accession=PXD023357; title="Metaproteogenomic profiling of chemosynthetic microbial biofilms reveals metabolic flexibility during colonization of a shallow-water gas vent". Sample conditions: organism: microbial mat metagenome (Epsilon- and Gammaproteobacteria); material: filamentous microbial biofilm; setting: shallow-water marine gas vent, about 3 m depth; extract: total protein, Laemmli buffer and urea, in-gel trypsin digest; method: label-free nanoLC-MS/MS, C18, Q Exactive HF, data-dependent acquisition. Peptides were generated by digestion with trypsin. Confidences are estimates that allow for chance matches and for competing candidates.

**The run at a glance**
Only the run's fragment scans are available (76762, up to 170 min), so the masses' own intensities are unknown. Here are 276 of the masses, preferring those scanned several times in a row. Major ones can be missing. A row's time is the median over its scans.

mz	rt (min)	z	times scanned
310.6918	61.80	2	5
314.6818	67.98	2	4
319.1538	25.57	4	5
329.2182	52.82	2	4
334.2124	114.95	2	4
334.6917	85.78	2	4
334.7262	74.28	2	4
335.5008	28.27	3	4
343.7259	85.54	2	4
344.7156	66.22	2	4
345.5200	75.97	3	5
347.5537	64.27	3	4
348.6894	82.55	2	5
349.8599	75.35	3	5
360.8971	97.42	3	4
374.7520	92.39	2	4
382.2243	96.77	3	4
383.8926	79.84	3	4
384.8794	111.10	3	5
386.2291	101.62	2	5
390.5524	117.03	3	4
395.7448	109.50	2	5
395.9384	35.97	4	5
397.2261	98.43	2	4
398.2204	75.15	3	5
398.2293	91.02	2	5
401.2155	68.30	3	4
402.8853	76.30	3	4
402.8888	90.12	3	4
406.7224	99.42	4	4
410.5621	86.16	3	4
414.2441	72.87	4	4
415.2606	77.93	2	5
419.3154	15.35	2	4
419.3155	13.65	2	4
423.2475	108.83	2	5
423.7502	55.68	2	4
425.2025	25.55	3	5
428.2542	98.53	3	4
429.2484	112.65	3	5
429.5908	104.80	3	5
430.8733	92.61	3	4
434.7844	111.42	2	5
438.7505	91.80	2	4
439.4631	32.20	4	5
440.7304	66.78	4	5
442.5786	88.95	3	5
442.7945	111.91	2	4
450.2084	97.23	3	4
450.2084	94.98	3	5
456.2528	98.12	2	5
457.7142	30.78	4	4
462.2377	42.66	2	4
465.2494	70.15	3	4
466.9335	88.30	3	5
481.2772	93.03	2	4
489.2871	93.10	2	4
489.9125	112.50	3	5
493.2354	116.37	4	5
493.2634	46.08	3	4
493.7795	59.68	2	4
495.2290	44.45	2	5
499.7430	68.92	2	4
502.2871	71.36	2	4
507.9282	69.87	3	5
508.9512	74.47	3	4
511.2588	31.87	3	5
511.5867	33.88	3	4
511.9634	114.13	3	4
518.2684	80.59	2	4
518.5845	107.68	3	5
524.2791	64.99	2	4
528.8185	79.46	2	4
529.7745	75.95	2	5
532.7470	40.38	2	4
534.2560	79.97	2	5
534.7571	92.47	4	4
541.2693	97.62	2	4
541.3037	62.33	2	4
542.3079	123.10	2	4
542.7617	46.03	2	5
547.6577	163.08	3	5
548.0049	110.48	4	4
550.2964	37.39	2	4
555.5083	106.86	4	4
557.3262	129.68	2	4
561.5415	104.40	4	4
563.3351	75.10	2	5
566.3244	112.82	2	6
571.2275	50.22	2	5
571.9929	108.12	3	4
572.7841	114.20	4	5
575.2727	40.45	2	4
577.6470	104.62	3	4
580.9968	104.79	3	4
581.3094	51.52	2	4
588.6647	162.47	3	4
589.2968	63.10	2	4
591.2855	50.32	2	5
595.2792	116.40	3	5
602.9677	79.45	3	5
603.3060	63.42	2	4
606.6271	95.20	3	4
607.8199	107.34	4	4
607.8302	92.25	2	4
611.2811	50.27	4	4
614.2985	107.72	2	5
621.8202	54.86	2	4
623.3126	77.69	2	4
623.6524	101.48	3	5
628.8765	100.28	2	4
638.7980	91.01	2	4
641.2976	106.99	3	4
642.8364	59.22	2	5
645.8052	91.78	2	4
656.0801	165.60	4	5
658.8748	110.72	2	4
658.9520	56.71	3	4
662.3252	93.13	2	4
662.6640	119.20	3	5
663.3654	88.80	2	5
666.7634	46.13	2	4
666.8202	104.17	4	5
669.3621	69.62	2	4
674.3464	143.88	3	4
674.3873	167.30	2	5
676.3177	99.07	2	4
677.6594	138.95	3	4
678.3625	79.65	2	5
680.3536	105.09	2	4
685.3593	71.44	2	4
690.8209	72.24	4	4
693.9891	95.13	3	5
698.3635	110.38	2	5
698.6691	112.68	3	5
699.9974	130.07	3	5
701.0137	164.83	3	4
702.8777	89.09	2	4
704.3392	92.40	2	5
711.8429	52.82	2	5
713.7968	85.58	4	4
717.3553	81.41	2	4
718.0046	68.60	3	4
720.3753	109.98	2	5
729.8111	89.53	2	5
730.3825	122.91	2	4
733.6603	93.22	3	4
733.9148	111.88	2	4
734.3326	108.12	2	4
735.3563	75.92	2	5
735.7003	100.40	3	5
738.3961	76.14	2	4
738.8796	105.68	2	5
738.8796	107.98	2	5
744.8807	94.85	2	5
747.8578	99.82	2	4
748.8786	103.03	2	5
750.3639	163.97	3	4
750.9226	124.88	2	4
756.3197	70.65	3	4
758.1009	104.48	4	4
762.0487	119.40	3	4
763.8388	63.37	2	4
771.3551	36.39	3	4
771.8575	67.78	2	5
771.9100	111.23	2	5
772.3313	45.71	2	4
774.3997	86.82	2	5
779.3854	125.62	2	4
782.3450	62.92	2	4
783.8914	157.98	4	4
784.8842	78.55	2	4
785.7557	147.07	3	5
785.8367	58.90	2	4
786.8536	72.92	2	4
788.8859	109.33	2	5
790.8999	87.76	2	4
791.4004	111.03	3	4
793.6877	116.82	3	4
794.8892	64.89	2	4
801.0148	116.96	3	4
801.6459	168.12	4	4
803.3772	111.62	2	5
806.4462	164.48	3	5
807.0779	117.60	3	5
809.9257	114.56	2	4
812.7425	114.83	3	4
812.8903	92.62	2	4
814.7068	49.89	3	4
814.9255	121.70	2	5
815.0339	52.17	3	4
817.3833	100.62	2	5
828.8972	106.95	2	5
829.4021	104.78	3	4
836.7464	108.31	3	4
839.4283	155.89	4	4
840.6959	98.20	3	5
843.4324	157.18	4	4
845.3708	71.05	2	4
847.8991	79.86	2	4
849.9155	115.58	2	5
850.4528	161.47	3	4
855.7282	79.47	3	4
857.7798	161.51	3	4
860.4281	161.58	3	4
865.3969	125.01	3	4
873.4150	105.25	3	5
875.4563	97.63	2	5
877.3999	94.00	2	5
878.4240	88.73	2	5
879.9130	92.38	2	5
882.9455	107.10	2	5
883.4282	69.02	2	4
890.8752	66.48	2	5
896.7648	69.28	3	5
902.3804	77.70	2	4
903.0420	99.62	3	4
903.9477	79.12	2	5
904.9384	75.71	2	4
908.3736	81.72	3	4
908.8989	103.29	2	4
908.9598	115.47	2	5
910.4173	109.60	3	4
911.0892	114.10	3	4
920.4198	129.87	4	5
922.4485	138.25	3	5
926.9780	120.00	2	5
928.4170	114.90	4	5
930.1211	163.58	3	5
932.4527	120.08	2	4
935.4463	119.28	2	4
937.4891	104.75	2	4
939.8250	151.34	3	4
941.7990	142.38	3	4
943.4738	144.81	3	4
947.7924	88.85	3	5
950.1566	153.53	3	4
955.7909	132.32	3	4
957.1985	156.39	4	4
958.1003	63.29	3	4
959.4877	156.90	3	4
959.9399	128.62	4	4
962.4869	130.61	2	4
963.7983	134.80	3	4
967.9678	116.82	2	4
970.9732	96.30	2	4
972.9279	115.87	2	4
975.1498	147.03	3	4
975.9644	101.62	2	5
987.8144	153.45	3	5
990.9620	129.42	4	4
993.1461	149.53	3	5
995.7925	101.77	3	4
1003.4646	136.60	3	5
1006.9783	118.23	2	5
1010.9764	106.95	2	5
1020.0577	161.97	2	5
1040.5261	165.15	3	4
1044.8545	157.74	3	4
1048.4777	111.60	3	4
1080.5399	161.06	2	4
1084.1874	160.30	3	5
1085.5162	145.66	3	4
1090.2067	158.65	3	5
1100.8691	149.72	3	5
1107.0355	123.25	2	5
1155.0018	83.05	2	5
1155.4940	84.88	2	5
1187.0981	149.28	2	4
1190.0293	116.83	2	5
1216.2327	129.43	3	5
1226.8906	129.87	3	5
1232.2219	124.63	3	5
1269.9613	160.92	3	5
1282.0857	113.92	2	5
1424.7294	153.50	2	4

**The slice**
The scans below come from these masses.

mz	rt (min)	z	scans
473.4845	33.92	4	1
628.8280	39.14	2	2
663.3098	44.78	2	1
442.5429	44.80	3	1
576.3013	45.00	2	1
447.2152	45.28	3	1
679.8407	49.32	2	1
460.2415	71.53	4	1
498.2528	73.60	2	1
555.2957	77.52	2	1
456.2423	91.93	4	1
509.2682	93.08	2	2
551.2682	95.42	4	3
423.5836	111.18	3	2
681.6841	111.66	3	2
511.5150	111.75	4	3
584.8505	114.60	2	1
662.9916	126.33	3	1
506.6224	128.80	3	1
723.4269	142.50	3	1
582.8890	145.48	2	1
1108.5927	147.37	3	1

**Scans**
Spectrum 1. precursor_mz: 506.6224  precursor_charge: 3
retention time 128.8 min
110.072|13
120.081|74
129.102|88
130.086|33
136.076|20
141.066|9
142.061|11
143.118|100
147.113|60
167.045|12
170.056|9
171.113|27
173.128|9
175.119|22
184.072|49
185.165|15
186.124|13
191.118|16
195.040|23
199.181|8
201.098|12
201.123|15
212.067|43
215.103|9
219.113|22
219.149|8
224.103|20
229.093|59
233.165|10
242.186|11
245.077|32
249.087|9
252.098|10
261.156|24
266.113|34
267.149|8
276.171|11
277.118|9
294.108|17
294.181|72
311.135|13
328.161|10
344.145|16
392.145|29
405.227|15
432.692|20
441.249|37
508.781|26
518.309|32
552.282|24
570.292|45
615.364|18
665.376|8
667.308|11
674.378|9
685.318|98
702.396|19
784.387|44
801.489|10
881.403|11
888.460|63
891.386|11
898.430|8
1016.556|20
Top candidate: no reliable match

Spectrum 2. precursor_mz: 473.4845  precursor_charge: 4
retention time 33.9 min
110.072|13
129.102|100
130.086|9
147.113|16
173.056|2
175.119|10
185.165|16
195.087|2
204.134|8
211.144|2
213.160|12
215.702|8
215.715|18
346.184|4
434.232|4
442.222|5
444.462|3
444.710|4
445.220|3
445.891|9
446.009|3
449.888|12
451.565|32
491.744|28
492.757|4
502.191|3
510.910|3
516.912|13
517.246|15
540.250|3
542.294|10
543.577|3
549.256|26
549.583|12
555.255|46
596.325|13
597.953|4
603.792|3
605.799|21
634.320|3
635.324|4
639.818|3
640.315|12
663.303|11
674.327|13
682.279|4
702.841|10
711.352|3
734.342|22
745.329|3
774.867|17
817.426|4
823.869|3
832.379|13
Top candidate: VKN[Deamidated]GSGHIDDRDHLGNR
How sure: high, 90%
Peak identities:
y1: 175.119
y3: 346.184
y5: 596.325
y6: 711.352
y7 2+: 434.232
y8 2+: 491.744
y9 2+: 549.256
y10 2+: 605.799
y11 2+: 674.327
y11 3+: 449.888
y12 2+: 702.841
y14 2+: 774.867
y14 3+: 516.912
y15 2+: 832.379
y15 3+: 555.255
y16 3+: 597.953
y9-H2O 2+: 540.250
y15-NH3 2+: 823.869
b2-NH3: 211.144
internal-N[Deamidated]G: 173.056
internal-GH: 195.087
internal-DDRD: 502.191
immonium H: 110.072
y14 3+ iso1: 517.246

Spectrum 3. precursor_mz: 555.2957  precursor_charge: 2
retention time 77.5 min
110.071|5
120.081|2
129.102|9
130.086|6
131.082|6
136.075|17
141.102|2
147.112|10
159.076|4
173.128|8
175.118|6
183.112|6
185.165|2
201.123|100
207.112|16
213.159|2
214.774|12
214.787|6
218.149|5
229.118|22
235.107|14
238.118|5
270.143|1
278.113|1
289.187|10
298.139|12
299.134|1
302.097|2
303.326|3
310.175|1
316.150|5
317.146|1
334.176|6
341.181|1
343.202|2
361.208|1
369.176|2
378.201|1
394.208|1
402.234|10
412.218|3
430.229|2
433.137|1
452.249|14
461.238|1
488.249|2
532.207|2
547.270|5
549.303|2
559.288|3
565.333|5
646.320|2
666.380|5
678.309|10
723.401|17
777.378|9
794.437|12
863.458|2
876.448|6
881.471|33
Top candidate: DLSAGTLYAAK
How sure: very high, 99%
Peak identities:
y1: 147.112
y2: 218.149
y3: 289.187
y4: 452.249
y5: 565.333
y6: 666.380
y7: 723.401
y8: 794.437
y9: 881.471
b2: 229.118
b3: 316.150
y1-H2O: 129.102
y1-NH3: 130.086
y9-H2O: 863.458
b3-H2O: 298.139
b4-H2O: 369.176
a2: 201.123
internal-SA-CO: 131.082
internal-SA: 159.076
internal-SAGT: 317.146
internal-TLY: 378.201
immonium Y: 136.075
Another precursor seems to contribute: AYVVMGEDVK/2 at m/z 555.78, with b2 235.107, b3 334.176, y3 361.208, y5 547.270, y6 678.309, y7 777.378, y8 876.448

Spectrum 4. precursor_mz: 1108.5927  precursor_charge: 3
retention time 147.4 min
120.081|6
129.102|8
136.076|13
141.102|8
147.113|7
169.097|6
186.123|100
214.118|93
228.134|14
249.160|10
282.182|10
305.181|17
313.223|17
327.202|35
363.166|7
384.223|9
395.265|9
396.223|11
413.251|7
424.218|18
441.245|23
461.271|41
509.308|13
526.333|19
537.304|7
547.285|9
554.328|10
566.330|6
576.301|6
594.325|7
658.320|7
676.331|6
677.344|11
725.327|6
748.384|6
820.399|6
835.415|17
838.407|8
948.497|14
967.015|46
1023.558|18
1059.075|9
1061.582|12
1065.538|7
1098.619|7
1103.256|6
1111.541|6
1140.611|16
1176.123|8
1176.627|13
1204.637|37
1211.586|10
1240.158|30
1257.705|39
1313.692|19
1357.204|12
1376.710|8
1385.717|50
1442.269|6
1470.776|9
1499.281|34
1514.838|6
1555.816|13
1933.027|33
Top candidate: NVIGGIGSFAGAYALPTGYKEPVILSATDGVGTK
How sure: very high, 99%
Peak identities:
y1: 147.113
y3: 305.181
y5: 461.271
y6: 576.301
y7: 677.344
y8: 748.384
y9: 835.415
y10: 948.497
y11: 1061.582
y13: 1257.705
y15: 1514.838
y19: 1933.027
y19 2+: 967.015
y20 2+: 1023.558
y21 2+: 1059.075
y22 2+: 1140.611
y23 2+: 1176.123
y24 2+: 1204.637
y25 2+: 1240.158
y26 2+: 1313.692
y27 2+: 1357.204
y28 2+: 1385.717
y29 2+: 1442.269
y30 2+: 1470.776
y31 2+: 1499.281
y32 2+: 1555.816
b2: 214.118
b3: 327.202
b4: 384.223
b5: 441.245
b6: 554.328
y1-H2O: 129.102
y28-H2O 2+: 1376.710
b5-NH3: 424.218
b6-NH3: 537.304
b7-NH3: 594.325
a2: 186.123
a5: 413.251
a6: 526.333
internal-IGG: 228.134
internal-ALP: 282.182
internal-GSFA: 363.166
internal-PTGYK: 547.285
internal-PTGYKE: 676.331
immonium F: 120.081
immonium Y: 136.076
y23 2+ iso1: 1176.627

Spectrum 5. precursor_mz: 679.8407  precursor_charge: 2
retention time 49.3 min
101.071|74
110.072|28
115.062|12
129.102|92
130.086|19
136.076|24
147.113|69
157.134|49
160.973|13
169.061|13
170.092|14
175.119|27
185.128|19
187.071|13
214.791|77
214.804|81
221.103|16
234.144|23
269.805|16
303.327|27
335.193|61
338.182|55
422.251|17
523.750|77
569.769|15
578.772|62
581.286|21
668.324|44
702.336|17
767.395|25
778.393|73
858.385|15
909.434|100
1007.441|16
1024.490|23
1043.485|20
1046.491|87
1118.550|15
Top candidate: ALQHMSQLDTSK
How sure: very high, 99%
Peak identities:
y1: 147.113
y2: 234.144
y3: 335.193
y7: 778.393
y8: 909.434
y9: 1046.491
y9 2+: 523.750
b2: 185.128
b5: 581.286
b6: 668.324
b9: 1024.490
y1-H2O: 129.102
y1-NH3: 130.086
y10-H2O 2+: 578.772
a2: 157.134
immonium Q: 101.071
immonium H: 110.072

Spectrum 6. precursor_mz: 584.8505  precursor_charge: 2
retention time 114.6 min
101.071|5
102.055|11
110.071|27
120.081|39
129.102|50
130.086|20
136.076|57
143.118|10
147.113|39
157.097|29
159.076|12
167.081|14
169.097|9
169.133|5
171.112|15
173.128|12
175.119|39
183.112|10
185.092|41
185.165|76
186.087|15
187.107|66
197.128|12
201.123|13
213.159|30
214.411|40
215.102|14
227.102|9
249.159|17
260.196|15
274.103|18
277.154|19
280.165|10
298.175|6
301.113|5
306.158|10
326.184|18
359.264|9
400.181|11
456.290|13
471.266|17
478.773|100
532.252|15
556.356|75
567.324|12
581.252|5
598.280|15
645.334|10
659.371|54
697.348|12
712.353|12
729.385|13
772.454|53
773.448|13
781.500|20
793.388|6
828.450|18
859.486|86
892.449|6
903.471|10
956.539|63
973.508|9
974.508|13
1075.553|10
Top candidate: VLPSIGNEVLK
How sure: very high, 98%
Peak identities:
y1: 147.113
y2: 260.196
y3: 359.264
y6: 659.371
y7: 772.454
y8: 859.486
y9: 956.539
y9 2+: 478.773
b2: 213.159
y1-H2O: 129.102
y1-NH3: 130.086
a2: 185.165
internal-LPS-H2O: 280.165
internal-LPS: 298.175
internal-GNE: 301.113
internal-GNEV: 400.181
internal-PSIGNE: 598.280
immonium E: 102.055

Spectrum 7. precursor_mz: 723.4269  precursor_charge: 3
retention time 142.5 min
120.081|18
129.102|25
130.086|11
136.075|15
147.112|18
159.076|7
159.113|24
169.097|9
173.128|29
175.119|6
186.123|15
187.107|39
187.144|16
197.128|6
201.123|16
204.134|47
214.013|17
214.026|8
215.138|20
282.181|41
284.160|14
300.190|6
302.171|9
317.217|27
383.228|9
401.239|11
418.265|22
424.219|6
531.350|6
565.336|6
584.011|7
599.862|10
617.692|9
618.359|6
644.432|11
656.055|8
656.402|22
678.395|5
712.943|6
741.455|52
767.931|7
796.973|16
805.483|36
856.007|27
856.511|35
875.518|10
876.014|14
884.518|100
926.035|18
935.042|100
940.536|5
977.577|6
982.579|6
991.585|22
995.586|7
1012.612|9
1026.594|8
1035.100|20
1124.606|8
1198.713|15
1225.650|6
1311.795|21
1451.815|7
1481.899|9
Top candidate: unknown

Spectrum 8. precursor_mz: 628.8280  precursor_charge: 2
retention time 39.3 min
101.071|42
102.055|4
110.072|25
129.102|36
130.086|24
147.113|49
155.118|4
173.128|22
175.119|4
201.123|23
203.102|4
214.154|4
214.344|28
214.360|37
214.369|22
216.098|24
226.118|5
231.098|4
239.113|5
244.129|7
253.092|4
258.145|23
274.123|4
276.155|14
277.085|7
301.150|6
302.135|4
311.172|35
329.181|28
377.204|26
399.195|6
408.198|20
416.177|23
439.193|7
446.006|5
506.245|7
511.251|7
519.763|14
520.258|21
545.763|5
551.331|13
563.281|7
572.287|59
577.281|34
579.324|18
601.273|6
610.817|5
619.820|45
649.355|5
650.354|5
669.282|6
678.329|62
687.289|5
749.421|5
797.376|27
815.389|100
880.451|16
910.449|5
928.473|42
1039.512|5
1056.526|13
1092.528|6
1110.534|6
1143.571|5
Top candidate: LSQLHTAETEK
How sure: very high, 99%
Peak identities:
y1: 147.113
y2: 276.155
y3: 377.204
y4: 506.245
y5: 577.281
y6: 678.329
y7: 815.389
y7 2+: 408.198
y8: 928.473
y9: 1056.526
y10: 1143.571
y10 2+: 572.287
b2: 201.123
b3: 329.181
b5: 579.324
b8: 880.451
b10: 1110.534
y1-H2O: 129.102
y1-NH3: 130.086
y2-H2O: 258.145
y7-H2O: 797.376
y7-H2O 2+: 399.195
y9-NH3: 1039.512
y9-H2O 2+: 519.763
y9-NH3 2+: 520.258
y10-H2O 2+: 563.281
b3-H2O: 311.172
b10-H2O: 1092.528
a2: 173.128
a5: 551.331
parent-H2O 2+: 619.820
internal-ET-CO: 203.102
internal-SQ: 216.098
internal-ET: 231.098
internal-HT: 239.113
internal-TAE: 302.135
internal-HTAE: 439.193
immonium Q: 101.071
immonium E: 102.055
immonium H: 110.072

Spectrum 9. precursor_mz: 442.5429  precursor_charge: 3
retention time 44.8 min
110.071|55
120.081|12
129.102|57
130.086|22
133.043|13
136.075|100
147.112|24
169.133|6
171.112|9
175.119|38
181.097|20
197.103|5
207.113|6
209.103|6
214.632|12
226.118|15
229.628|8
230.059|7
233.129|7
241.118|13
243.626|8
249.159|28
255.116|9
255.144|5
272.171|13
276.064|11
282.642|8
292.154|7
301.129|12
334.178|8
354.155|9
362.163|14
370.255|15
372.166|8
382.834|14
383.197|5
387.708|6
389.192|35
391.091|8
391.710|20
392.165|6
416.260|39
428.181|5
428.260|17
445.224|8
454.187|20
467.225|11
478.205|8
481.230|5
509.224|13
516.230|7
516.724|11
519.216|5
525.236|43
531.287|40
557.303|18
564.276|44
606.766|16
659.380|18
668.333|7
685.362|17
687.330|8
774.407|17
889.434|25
Top candidate: LYC[Carbamidomethyl]DDKDGAIR
How sure: very high, 99%
Peak identities:
y1: 175.119
y4: 416.260
y5: 531.287
y6: 659.380
y7: 774.407
y7 2+: 387.708
y8: 889.434
y8 2+: 445.224
y9 2+: 525.236
y10 2+: 606.766
y9-H2O 2+: 516.230
y9-NH3 2+: 516.724
a2: 249.159
internal-C[Carbamidomethyl]DD: 391.091
immonium C(cam): 133.043
immonium Y: 136.075

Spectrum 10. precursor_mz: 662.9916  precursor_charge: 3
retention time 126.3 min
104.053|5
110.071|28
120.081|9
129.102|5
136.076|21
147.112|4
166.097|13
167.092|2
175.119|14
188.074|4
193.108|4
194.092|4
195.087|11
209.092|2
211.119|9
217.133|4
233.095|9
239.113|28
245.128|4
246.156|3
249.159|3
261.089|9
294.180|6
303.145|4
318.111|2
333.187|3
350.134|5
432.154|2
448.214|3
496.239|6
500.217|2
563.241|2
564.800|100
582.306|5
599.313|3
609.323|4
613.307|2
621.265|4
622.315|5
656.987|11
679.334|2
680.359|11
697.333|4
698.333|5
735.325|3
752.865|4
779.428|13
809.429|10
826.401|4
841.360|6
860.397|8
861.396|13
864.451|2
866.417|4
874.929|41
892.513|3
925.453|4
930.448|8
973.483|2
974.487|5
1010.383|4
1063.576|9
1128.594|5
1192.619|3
Top candidate: HTPFFDNYRPQFYVR
How sure: moderate, 70%
Also possible: HTPFFNDYRPQFYVR (very low, 30%)
Peak identities for the leading candidate:
y1: 175.119
y6: 809.429
y8: 1128.594
y8 2+: 564.800
y10 2+: 679.334
y11 2+: 752.865
y12 2+: 826.401
y13 2+: 874.929
y14 2+: 925.453
b2: 239.113
y9-NH3 2+: 613.307
y13-NH3 2+: 866.417
b7-H2O: 841.360
a2: 211.119
parent-H2O 3+: 656.987
internal-PF-CO: 217.133
internal-PF: 245.128
internal-PFFDN: 621.265
immonium H: 110.071
immonium F: 120.081
immonium Y: 136.076

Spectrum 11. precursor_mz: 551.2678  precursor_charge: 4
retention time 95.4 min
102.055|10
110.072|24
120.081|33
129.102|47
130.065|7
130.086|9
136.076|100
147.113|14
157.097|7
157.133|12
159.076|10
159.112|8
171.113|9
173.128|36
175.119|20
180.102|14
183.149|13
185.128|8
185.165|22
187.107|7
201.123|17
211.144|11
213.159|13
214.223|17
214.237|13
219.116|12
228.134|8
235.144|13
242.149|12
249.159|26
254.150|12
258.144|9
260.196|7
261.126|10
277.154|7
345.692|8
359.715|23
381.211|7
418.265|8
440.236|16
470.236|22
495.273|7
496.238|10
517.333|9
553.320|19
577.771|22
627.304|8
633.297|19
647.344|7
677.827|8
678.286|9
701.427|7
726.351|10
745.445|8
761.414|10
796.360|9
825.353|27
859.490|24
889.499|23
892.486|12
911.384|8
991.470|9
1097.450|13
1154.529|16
Top candidate: ASIYVC[Carbamidomethyl]GPTVYDDAHLGHAR
How sure: very high, 99%
Peak identities:
y1: 175.119
y4: 440.236
y5: 553.320
y6 2+: 345.692
y7: 761.414
y7 2+: 381.211
y9: 991.470
y9 2+: 496.238
y10: 1154.529
y10 2+: 577.771
y11 2+: 627.304
y12 2+: 677.827
y13 2+: 726.351
b2: 159.076
b3-H2O: 254.150
immonium H: 110.072
immonium Y: 136.076

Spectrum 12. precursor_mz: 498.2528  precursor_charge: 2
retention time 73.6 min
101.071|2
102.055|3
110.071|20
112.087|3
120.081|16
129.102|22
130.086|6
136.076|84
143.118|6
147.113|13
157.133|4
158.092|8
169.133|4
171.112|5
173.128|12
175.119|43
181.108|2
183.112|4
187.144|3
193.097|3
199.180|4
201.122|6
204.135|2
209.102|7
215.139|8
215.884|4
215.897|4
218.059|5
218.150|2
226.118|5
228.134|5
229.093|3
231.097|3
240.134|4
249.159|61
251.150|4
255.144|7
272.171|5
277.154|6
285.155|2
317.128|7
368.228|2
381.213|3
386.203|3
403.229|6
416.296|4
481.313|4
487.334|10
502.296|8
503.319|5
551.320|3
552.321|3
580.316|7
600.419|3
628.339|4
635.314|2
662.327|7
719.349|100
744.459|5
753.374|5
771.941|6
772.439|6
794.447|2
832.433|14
Top candidate: YIGC[Carbamidomethyl]VLDR
How sure: very high, 99%
Peak identities:
y1: 175.119
y3: 403.229
y4: 502.296
y5: 662.327
y6: 719.349
y7: 832.433
b2: 277.154
y1-NH3: 158.092
y3-NH3: 386.203
a2: 249.159
internal-IG-CO: 143.118
internal-IG: 171.112
internal-GC[Carbamidomethyl]: 218.059
internal-GC[Carbamidomethyl]V: 317.128
immonium R-NH3: 112.087
immonium Y: 136.076

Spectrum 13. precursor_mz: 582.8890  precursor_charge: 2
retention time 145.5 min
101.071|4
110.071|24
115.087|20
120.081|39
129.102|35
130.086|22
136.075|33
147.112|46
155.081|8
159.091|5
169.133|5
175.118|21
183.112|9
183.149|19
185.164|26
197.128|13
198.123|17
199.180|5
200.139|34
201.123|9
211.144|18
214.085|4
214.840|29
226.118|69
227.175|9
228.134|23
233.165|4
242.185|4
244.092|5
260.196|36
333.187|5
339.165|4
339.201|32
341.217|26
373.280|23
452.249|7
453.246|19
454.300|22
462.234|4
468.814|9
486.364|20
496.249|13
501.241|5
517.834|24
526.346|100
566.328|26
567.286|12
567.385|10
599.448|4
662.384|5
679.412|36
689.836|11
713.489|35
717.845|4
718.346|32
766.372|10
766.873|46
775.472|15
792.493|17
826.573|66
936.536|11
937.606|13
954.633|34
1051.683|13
Top candidate: IPQINILLLK
How sure: very high, 99%
Peak identities:
y1: 147.112
y2: 260.196
y3: 373.280
y4: 486.364
y5: 599.448
y6: 713.489
y7: 826.573
y8: 954.633
y9: 1051.683
y9 2+: 526.346
b2: 211.144
b3: 339.201
b5: 566.328
b6: 679.412
b7: 792.493
y1-H2O: 129.102
y1-NH3: 130.086
y2-H2O: 242.185
y8-NH3: 937.606
y9-NH3 2+: 517.834
b6-NH3: 662.384
b7-NH3: 775.472
a2: 183.149
internal-PQ-CO: 198.123
internal-IL-CO: 199.180
internal-IN-CO: 200.139
internal-PQ: 226.118
internal-IL: 227.175
internal-IN: 228.134
internal-INI: 341.217
internal-PQIN: 453.246
internal-INIL: 454.300
immonium Q: 101.071

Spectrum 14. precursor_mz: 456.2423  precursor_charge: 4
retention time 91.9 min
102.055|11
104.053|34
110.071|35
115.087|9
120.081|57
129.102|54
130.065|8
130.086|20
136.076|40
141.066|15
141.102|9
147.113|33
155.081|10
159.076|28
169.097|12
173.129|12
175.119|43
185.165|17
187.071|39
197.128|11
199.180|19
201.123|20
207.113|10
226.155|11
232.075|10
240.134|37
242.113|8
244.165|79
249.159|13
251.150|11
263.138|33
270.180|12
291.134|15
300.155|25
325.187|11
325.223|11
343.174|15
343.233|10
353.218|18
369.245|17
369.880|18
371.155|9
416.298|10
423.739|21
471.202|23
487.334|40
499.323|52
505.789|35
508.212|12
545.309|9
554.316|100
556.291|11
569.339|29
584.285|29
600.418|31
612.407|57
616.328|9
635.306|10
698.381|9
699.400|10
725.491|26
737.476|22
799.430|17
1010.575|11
Top candidate: AC[Carbamidomethyl]PAALMPGSEHLALKR
How sure: very high, 99%
Peak identities:
y1: 175.119
y3: 416.298
y4: 487.334
y5: 600.418
y6: 737.476
y6 2+: 369.245
y9: 1010.575
y9 2+: 505.789
y10 2+: 554.316
y10 3+: 369.880
b2: 232.075
b5: 471.202
b6: 584.285
y10-H2O 2+: 545.309
a6: 556.291
internal-PAA: 240.134
internal-PGS: 242.113
internal-PAAL: 353.218
internal-PGSE: 371.155
internal-PGSEH: 508.212
immonium E: 102.055
immonium M: 104.053
immonium H: 110.071

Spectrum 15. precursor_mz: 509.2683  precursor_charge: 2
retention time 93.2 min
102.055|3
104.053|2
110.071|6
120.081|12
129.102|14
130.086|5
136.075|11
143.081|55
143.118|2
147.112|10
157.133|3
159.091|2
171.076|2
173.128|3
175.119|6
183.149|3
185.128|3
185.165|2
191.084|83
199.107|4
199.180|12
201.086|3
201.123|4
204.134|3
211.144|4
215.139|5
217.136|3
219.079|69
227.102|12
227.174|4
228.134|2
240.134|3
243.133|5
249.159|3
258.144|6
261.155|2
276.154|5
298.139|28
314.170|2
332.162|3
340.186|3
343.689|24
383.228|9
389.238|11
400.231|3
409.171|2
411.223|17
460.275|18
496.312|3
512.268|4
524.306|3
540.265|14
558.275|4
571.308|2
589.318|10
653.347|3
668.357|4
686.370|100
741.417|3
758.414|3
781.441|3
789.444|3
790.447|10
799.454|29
Top candidate: SMLPEALEK
How sure: very high, 98%
Peak identities:
y1: 147.112
y2: 276.154
y3: 389.238
y4: 460.275
y5: 589.318
y6: 686.370
y6 2+: 343.689
y7: 799.454
y7 2+: 400.231
b2: 219.079
b3: 332.162
y1-H2O: 129.102
y1-NH3: 130.086
y2-H2O: 258.144
y5-H2O: 571.308
y6-H2O: 668.357
y7-H2O: 781.441
a2: 191.084
internal-AL-CO: 157.133
internal-LP-CO: 183.149
internal-AL: 185.128
internal-PE-CO: 199.107
internal-EA: 201.086
internal-LP: 211.144
internal-LE-CO: 215.139
internal-PE: 227.102
internal-LE: 243.133
internal-PEA: 298.139
internal-EAL: 314.170
internal-LPE: 340.186
internal-LPEA: 411.223
internal-PEALE: 540.265
immonium E: 102.055
immonium M: 104.053

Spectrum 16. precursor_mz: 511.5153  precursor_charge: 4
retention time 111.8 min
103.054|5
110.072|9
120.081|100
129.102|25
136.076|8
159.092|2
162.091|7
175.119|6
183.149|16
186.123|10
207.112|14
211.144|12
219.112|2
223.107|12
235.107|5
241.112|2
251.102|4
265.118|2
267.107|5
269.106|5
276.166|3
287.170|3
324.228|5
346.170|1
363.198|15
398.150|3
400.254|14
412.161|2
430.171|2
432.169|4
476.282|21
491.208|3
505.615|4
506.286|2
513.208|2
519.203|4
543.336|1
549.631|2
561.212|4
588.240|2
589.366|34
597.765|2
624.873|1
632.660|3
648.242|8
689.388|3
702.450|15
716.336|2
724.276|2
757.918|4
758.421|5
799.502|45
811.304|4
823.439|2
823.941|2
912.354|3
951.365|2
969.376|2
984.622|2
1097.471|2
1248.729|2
Top candidate: FSYMHEYTGKPLLLSTR
How sure: very high, 99%
Peak identities:
y1: 175.119
y2: 276.166
y3: 363.198
y4: 476.282
y5: 589.366
y6: 702.450
y7: 799.502
y7 2+: 400.254
y9: 984.622
y10 2+: 543.336
y11: 1248.729
y11 2+: 624.873
y12 2+: 689.388
y13 2+: 757.918
y13 3+: 505.615
y14 2+: 823.439
y16 3+: 632.660
b2: 235.107
y3-NH3: 346.170
a2: 207.112
internal-PL-CO: 183.149
internal-GK: 186.123
internal-PL: 211.144
internal-SY-CO: 223.107
internal-MH-CO: 241.112
internal-SY: 251.102
internal-YT: 265.118
internal-HE: 267.107
internal-MH: 269.106
internal-TGK: 287.170
internal-PLL: 324.228
internal-MHE: 398.150
internal-HEY-H2O: 412.161
internal-HEY: 430.171
internal-YMH: 432.169
internal-SYMH: 519.203
internal-YMHE: 561.212
immonium H: 110.072
immonium F: 120.081
immonium Y: 136.076
y13 2+ iso1: 758.421
y14 2+ iso1: 823.941

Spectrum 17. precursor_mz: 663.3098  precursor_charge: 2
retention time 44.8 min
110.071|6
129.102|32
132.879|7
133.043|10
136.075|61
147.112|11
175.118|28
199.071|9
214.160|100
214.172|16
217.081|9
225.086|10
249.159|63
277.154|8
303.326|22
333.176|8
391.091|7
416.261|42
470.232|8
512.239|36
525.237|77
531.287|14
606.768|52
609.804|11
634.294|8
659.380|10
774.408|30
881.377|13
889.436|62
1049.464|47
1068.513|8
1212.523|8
Same neutral mass as scan 9, at another charge and at about the same time. Shared peaks include that scan's y1, y4, y5, y6, y7, y8, y9 2+ and y10 2+.
Top candidate: LYC[Carbamidomethyl]DDKDGAIR
How sure: very high, 99%
Peak identities:
y1: 175.118
y4: 416.261
y5: 531.287
y6: 659.380
y7: 774.408
y8: 889.436
y9: 1049.464
y9 2+: 525.237
y10: 1212.523
y10 2+: 606.768
b2: 277.154
a2: 249.159
internal-C[Carbamidomethyl]DD: 391.091
immonium C(cam): 133.043
immonium Y: 136.075

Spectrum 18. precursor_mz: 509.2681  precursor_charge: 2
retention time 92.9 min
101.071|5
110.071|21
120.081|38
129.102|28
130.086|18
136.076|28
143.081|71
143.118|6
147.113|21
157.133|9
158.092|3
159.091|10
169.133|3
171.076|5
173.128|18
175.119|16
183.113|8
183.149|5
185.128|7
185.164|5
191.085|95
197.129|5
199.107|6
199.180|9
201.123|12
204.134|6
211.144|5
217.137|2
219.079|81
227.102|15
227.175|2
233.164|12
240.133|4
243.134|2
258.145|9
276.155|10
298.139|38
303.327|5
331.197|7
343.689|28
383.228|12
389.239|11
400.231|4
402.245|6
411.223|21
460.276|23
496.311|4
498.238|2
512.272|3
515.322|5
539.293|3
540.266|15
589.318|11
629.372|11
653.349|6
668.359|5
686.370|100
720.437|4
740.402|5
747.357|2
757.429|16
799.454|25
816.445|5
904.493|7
The same precursor as scan 15 and at about the same time. Shared peaks include that scan's y2, y3, y4, y5, y6, y6 2+, y7 and y7 2+.
Top candidate: SMLPEALEK
How sure: very high, 98%
Peak identities:
y1: 147.113
y2: 276.155
y3: 389.239
y4: 460.276
y5: 589.318
y6: 686.370
y6 2+: 343.689
y7: 799.454
y7 2+: 400.231
b2: 219.079
y1-H2O: 129.102
y1-NH3: 130.086
y2-H2O: 258.145
y6-H2O: 668.359
a2: 191.085
internal-AL-CO: 157.133
internal-LP-CO: 183.149
internal-AL: 185.128
internal-PE-CO: 199.107
internal-LP: 211.144
internal-PE: 227.102
internal-LE: 243.134
internal-PEA: 298.139
internal-LPEA: 411.223
internal-PEALE: 540.266

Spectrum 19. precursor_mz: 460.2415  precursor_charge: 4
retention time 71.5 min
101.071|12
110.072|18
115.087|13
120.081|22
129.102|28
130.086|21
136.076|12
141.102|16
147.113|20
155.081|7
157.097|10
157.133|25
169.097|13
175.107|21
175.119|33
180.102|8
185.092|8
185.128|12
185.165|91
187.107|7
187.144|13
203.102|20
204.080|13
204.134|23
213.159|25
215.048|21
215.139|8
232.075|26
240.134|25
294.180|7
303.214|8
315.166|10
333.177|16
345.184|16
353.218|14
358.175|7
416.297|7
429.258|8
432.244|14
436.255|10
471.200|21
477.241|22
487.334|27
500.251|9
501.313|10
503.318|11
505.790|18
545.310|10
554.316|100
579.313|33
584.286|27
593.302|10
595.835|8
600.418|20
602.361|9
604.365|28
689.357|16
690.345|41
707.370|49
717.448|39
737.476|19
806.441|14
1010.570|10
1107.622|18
Relative to scan 14, the neutral mass is about 16.00 Da heavier. Recurring here: scan 14's y1, y3, y4, y5, y6, y9, y9 2+ and y10 2+.
Top candidate: AC[Carbamidomethyl]PAALM[Oxidation]PGSEHLALKR
How sure: very high, 99%
Peak identities:
y1: 175.119
y2: 303.214
y3: 416.297
y4: 487.334
y5: 600.418
y6: 737.476
y9: 1010.570
y9 2+: 505.790
y10: 1107.622
y10 2+: 554.316
b2: 232.075
b5: 471.200
b6: 584.286
y10-H2O 2+: 545.310
a2: 204.080
internal-PAA: 240.134
internal-PAAL: 353.218
internal-PAALM[Oxidation]: 500.251
immonium H: 110.072

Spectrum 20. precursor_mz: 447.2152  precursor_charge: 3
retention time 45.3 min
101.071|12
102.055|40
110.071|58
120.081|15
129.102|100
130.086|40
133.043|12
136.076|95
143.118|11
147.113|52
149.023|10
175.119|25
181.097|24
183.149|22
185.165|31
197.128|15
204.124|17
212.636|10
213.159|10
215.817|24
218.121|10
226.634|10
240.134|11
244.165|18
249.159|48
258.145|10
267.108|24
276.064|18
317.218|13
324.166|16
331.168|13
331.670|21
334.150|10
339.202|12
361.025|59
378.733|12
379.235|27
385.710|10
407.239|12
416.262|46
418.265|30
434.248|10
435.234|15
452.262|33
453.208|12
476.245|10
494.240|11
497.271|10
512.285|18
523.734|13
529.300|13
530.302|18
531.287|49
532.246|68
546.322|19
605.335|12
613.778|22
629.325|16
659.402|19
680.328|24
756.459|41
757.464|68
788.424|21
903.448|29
Top candidate: no confident match

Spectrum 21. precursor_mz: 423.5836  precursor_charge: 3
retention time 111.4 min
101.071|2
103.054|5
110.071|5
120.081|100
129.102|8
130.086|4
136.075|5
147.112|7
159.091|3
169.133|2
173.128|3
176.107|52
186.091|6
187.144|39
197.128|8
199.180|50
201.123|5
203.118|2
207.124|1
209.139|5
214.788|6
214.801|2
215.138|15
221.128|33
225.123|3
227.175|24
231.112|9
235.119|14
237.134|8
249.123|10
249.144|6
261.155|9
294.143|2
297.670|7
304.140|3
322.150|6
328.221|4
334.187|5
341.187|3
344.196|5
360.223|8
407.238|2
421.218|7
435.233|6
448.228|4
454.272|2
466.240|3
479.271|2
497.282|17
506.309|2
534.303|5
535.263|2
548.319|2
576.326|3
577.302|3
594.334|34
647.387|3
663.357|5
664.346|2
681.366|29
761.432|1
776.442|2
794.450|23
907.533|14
Top candidate: FTILISPHVNK
How sure: very high, 99%
Peak identities:
y1: 147.112
y2: 261.155
y3: 360.223
y4: 497.282
y4 2+: 249.144
y5: 594.334
y5 2+: 297.670
y6: 681.366
y6 2+: 341.187
y7: 794.450
y8: 907.533
y8 2+: 454.272
b2: 249.123
y1-H2O: 129.102
y1-NH3: 130.086
y4-H2O: 479.271
y5-NH3: 577.302
y6-H2O: 663.357
y6-NH3: 664.346
y7-H2O: 776.442
b2-H2O: 231.112
b3-H2O: 344.196
a2: 221.128
internal-IS-CO: 173.128
internal-TI-CO: 187.144
internal-TI-H2O: 197.128
internal-IL-CO: 199.180
internal-IS: 201.123
internal-PH-CO: 207.124
internal-HV-CO: 209.139
internal-TI: 215.138
internal-IL: 227.175
internal-PH: 235.119
internal-HV: 237.134
internal-SPH-H2O: 304.140
internal-SPH: 322.150
internal-TIL: 328.221
internal-PHV: 334.187
internal-SPHV: 421.218
internal-ISPH: 435.233
internal-PHVN: 448.228
immonium H: 110.071
immonium F: 120.081

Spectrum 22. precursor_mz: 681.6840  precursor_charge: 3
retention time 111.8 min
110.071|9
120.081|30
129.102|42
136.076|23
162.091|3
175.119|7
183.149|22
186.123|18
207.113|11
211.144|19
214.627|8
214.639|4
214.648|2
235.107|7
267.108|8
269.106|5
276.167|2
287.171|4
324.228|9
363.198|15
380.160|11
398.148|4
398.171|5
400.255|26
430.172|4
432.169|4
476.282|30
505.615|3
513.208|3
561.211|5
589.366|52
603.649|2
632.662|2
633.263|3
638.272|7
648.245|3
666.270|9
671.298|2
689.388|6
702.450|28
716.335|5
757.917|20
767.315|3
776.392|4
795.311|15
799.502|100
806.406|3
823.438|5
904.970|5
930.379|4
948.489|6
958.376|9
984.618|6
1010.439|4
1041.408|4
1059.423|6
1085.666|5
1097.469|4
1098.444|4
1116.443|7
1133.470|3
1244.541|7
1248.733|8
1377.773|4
The same neutral mass as scan 16, in a different charge state and at about the same time. Shared peaks include scan 16's y7, y7 2+, y9, y11, y12 2+, y13 2+, y14 2+ and y16 3+.
Top candidate: FSYMHEYTGKPLLLSTR
How sure: very high, 99%
Peak identities:
y1: 175.119
y2: 276.167
y3: 363.198
y4: 476.282
y5: 589.366
y6: 702.450
y7: 799.502
y7 2+: 400.255
y9: 984.618
y10: 1085.666
y11: 1248.733
y12: 1377.773
y12 2+: 689.388
y13 2+: 757.917
y14 2+: 823.438
y15 2+: 904.970
y15 3+: 603.649
y16 2+: 948.489
y16 3+: 632.662
b2: 235.107
b3: 398.171
b5: 666.270
b6: 795.311
b7: 958.376
b8: 1059.423
b9: 1116.443
b10: 1244.541
b11 2+: 671.298
b3-H2O: 380.160
b8-H2O: 1041.408
a2: 207.113
a5: 638.272
a6: 767.315
a7: 930.379
internal-PL-CO: 183.149
internal-GK: 186.123
internal-PL: 211.144
internal-HE: 267.108
internal-MH: 269.106
internal-TGK: 287.171
internal-PLL: 324.228
internal-MHE: 398.148
internal-HEY: 430.172
internal-YMH: 432.169
internal-YMHE: 561.211
immonium H: 110.071
immonium F: 120.081
immonium Y: 136.076

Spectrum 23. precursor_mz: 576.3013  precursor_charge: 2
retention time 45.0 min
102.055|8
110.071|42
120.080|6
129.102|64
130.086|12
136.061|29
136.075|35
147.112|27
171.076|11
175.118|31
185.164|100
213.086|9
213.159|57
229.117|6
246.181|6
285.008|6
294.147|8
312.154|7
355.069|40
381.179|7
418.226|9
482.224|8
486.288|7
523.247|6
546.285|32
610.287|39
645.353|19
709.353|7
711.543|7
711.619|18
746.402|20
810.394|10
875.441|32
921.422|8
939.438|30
Top candidate: unidentified

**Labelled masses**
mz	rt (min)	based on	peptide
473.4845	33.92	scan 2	VKN[Deamidated]GSGHIDDRDHLGNR
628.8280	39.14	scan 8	LSQLHTAETEK
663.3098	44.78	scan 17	LYC[Carbamidomethyl]DDKDGAIR
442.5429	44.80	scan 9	LYC[Carbamidomethyl]DDKDGAIR
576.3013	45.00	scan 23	not assigned
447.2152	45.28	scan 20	not assigned
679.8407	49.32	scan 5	ALQHMSQLDTSK
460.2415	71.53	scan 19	AC[Carbamidomethyl]PAALM[Oxidation]PGSEHLALKR
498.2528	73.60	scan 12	YIGC[Carbamidomethyl]VLDR
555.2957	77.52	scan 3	DLSAGTLYAAK
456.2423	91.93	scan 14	AC[Carbamidomethyl]PAALMPGSEHLALKR
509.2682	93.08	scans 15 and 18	SMLPEALEK
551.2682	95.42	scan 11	ASIYVC[Carbamidomethyl]GPTVYDDAHLGHAR
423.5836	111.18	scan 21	FTILISPHVNK
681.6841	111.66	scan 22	FSYMHEYTGKPLLLSTR
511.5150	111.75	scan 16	FSYMHEYTGKPLLLSTR
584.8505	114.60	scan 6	VLPSIGNEVLK
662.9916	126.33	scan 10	HTPFFDNYRPQFYVR (uncertain)
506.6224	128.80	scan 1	not assigned
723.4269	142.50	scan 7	not assigned
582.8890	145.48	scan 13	IPQINILLLK
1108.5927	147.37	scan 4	NVIGGIGSFAGAYALPTGYKEPVILSATDGVGTK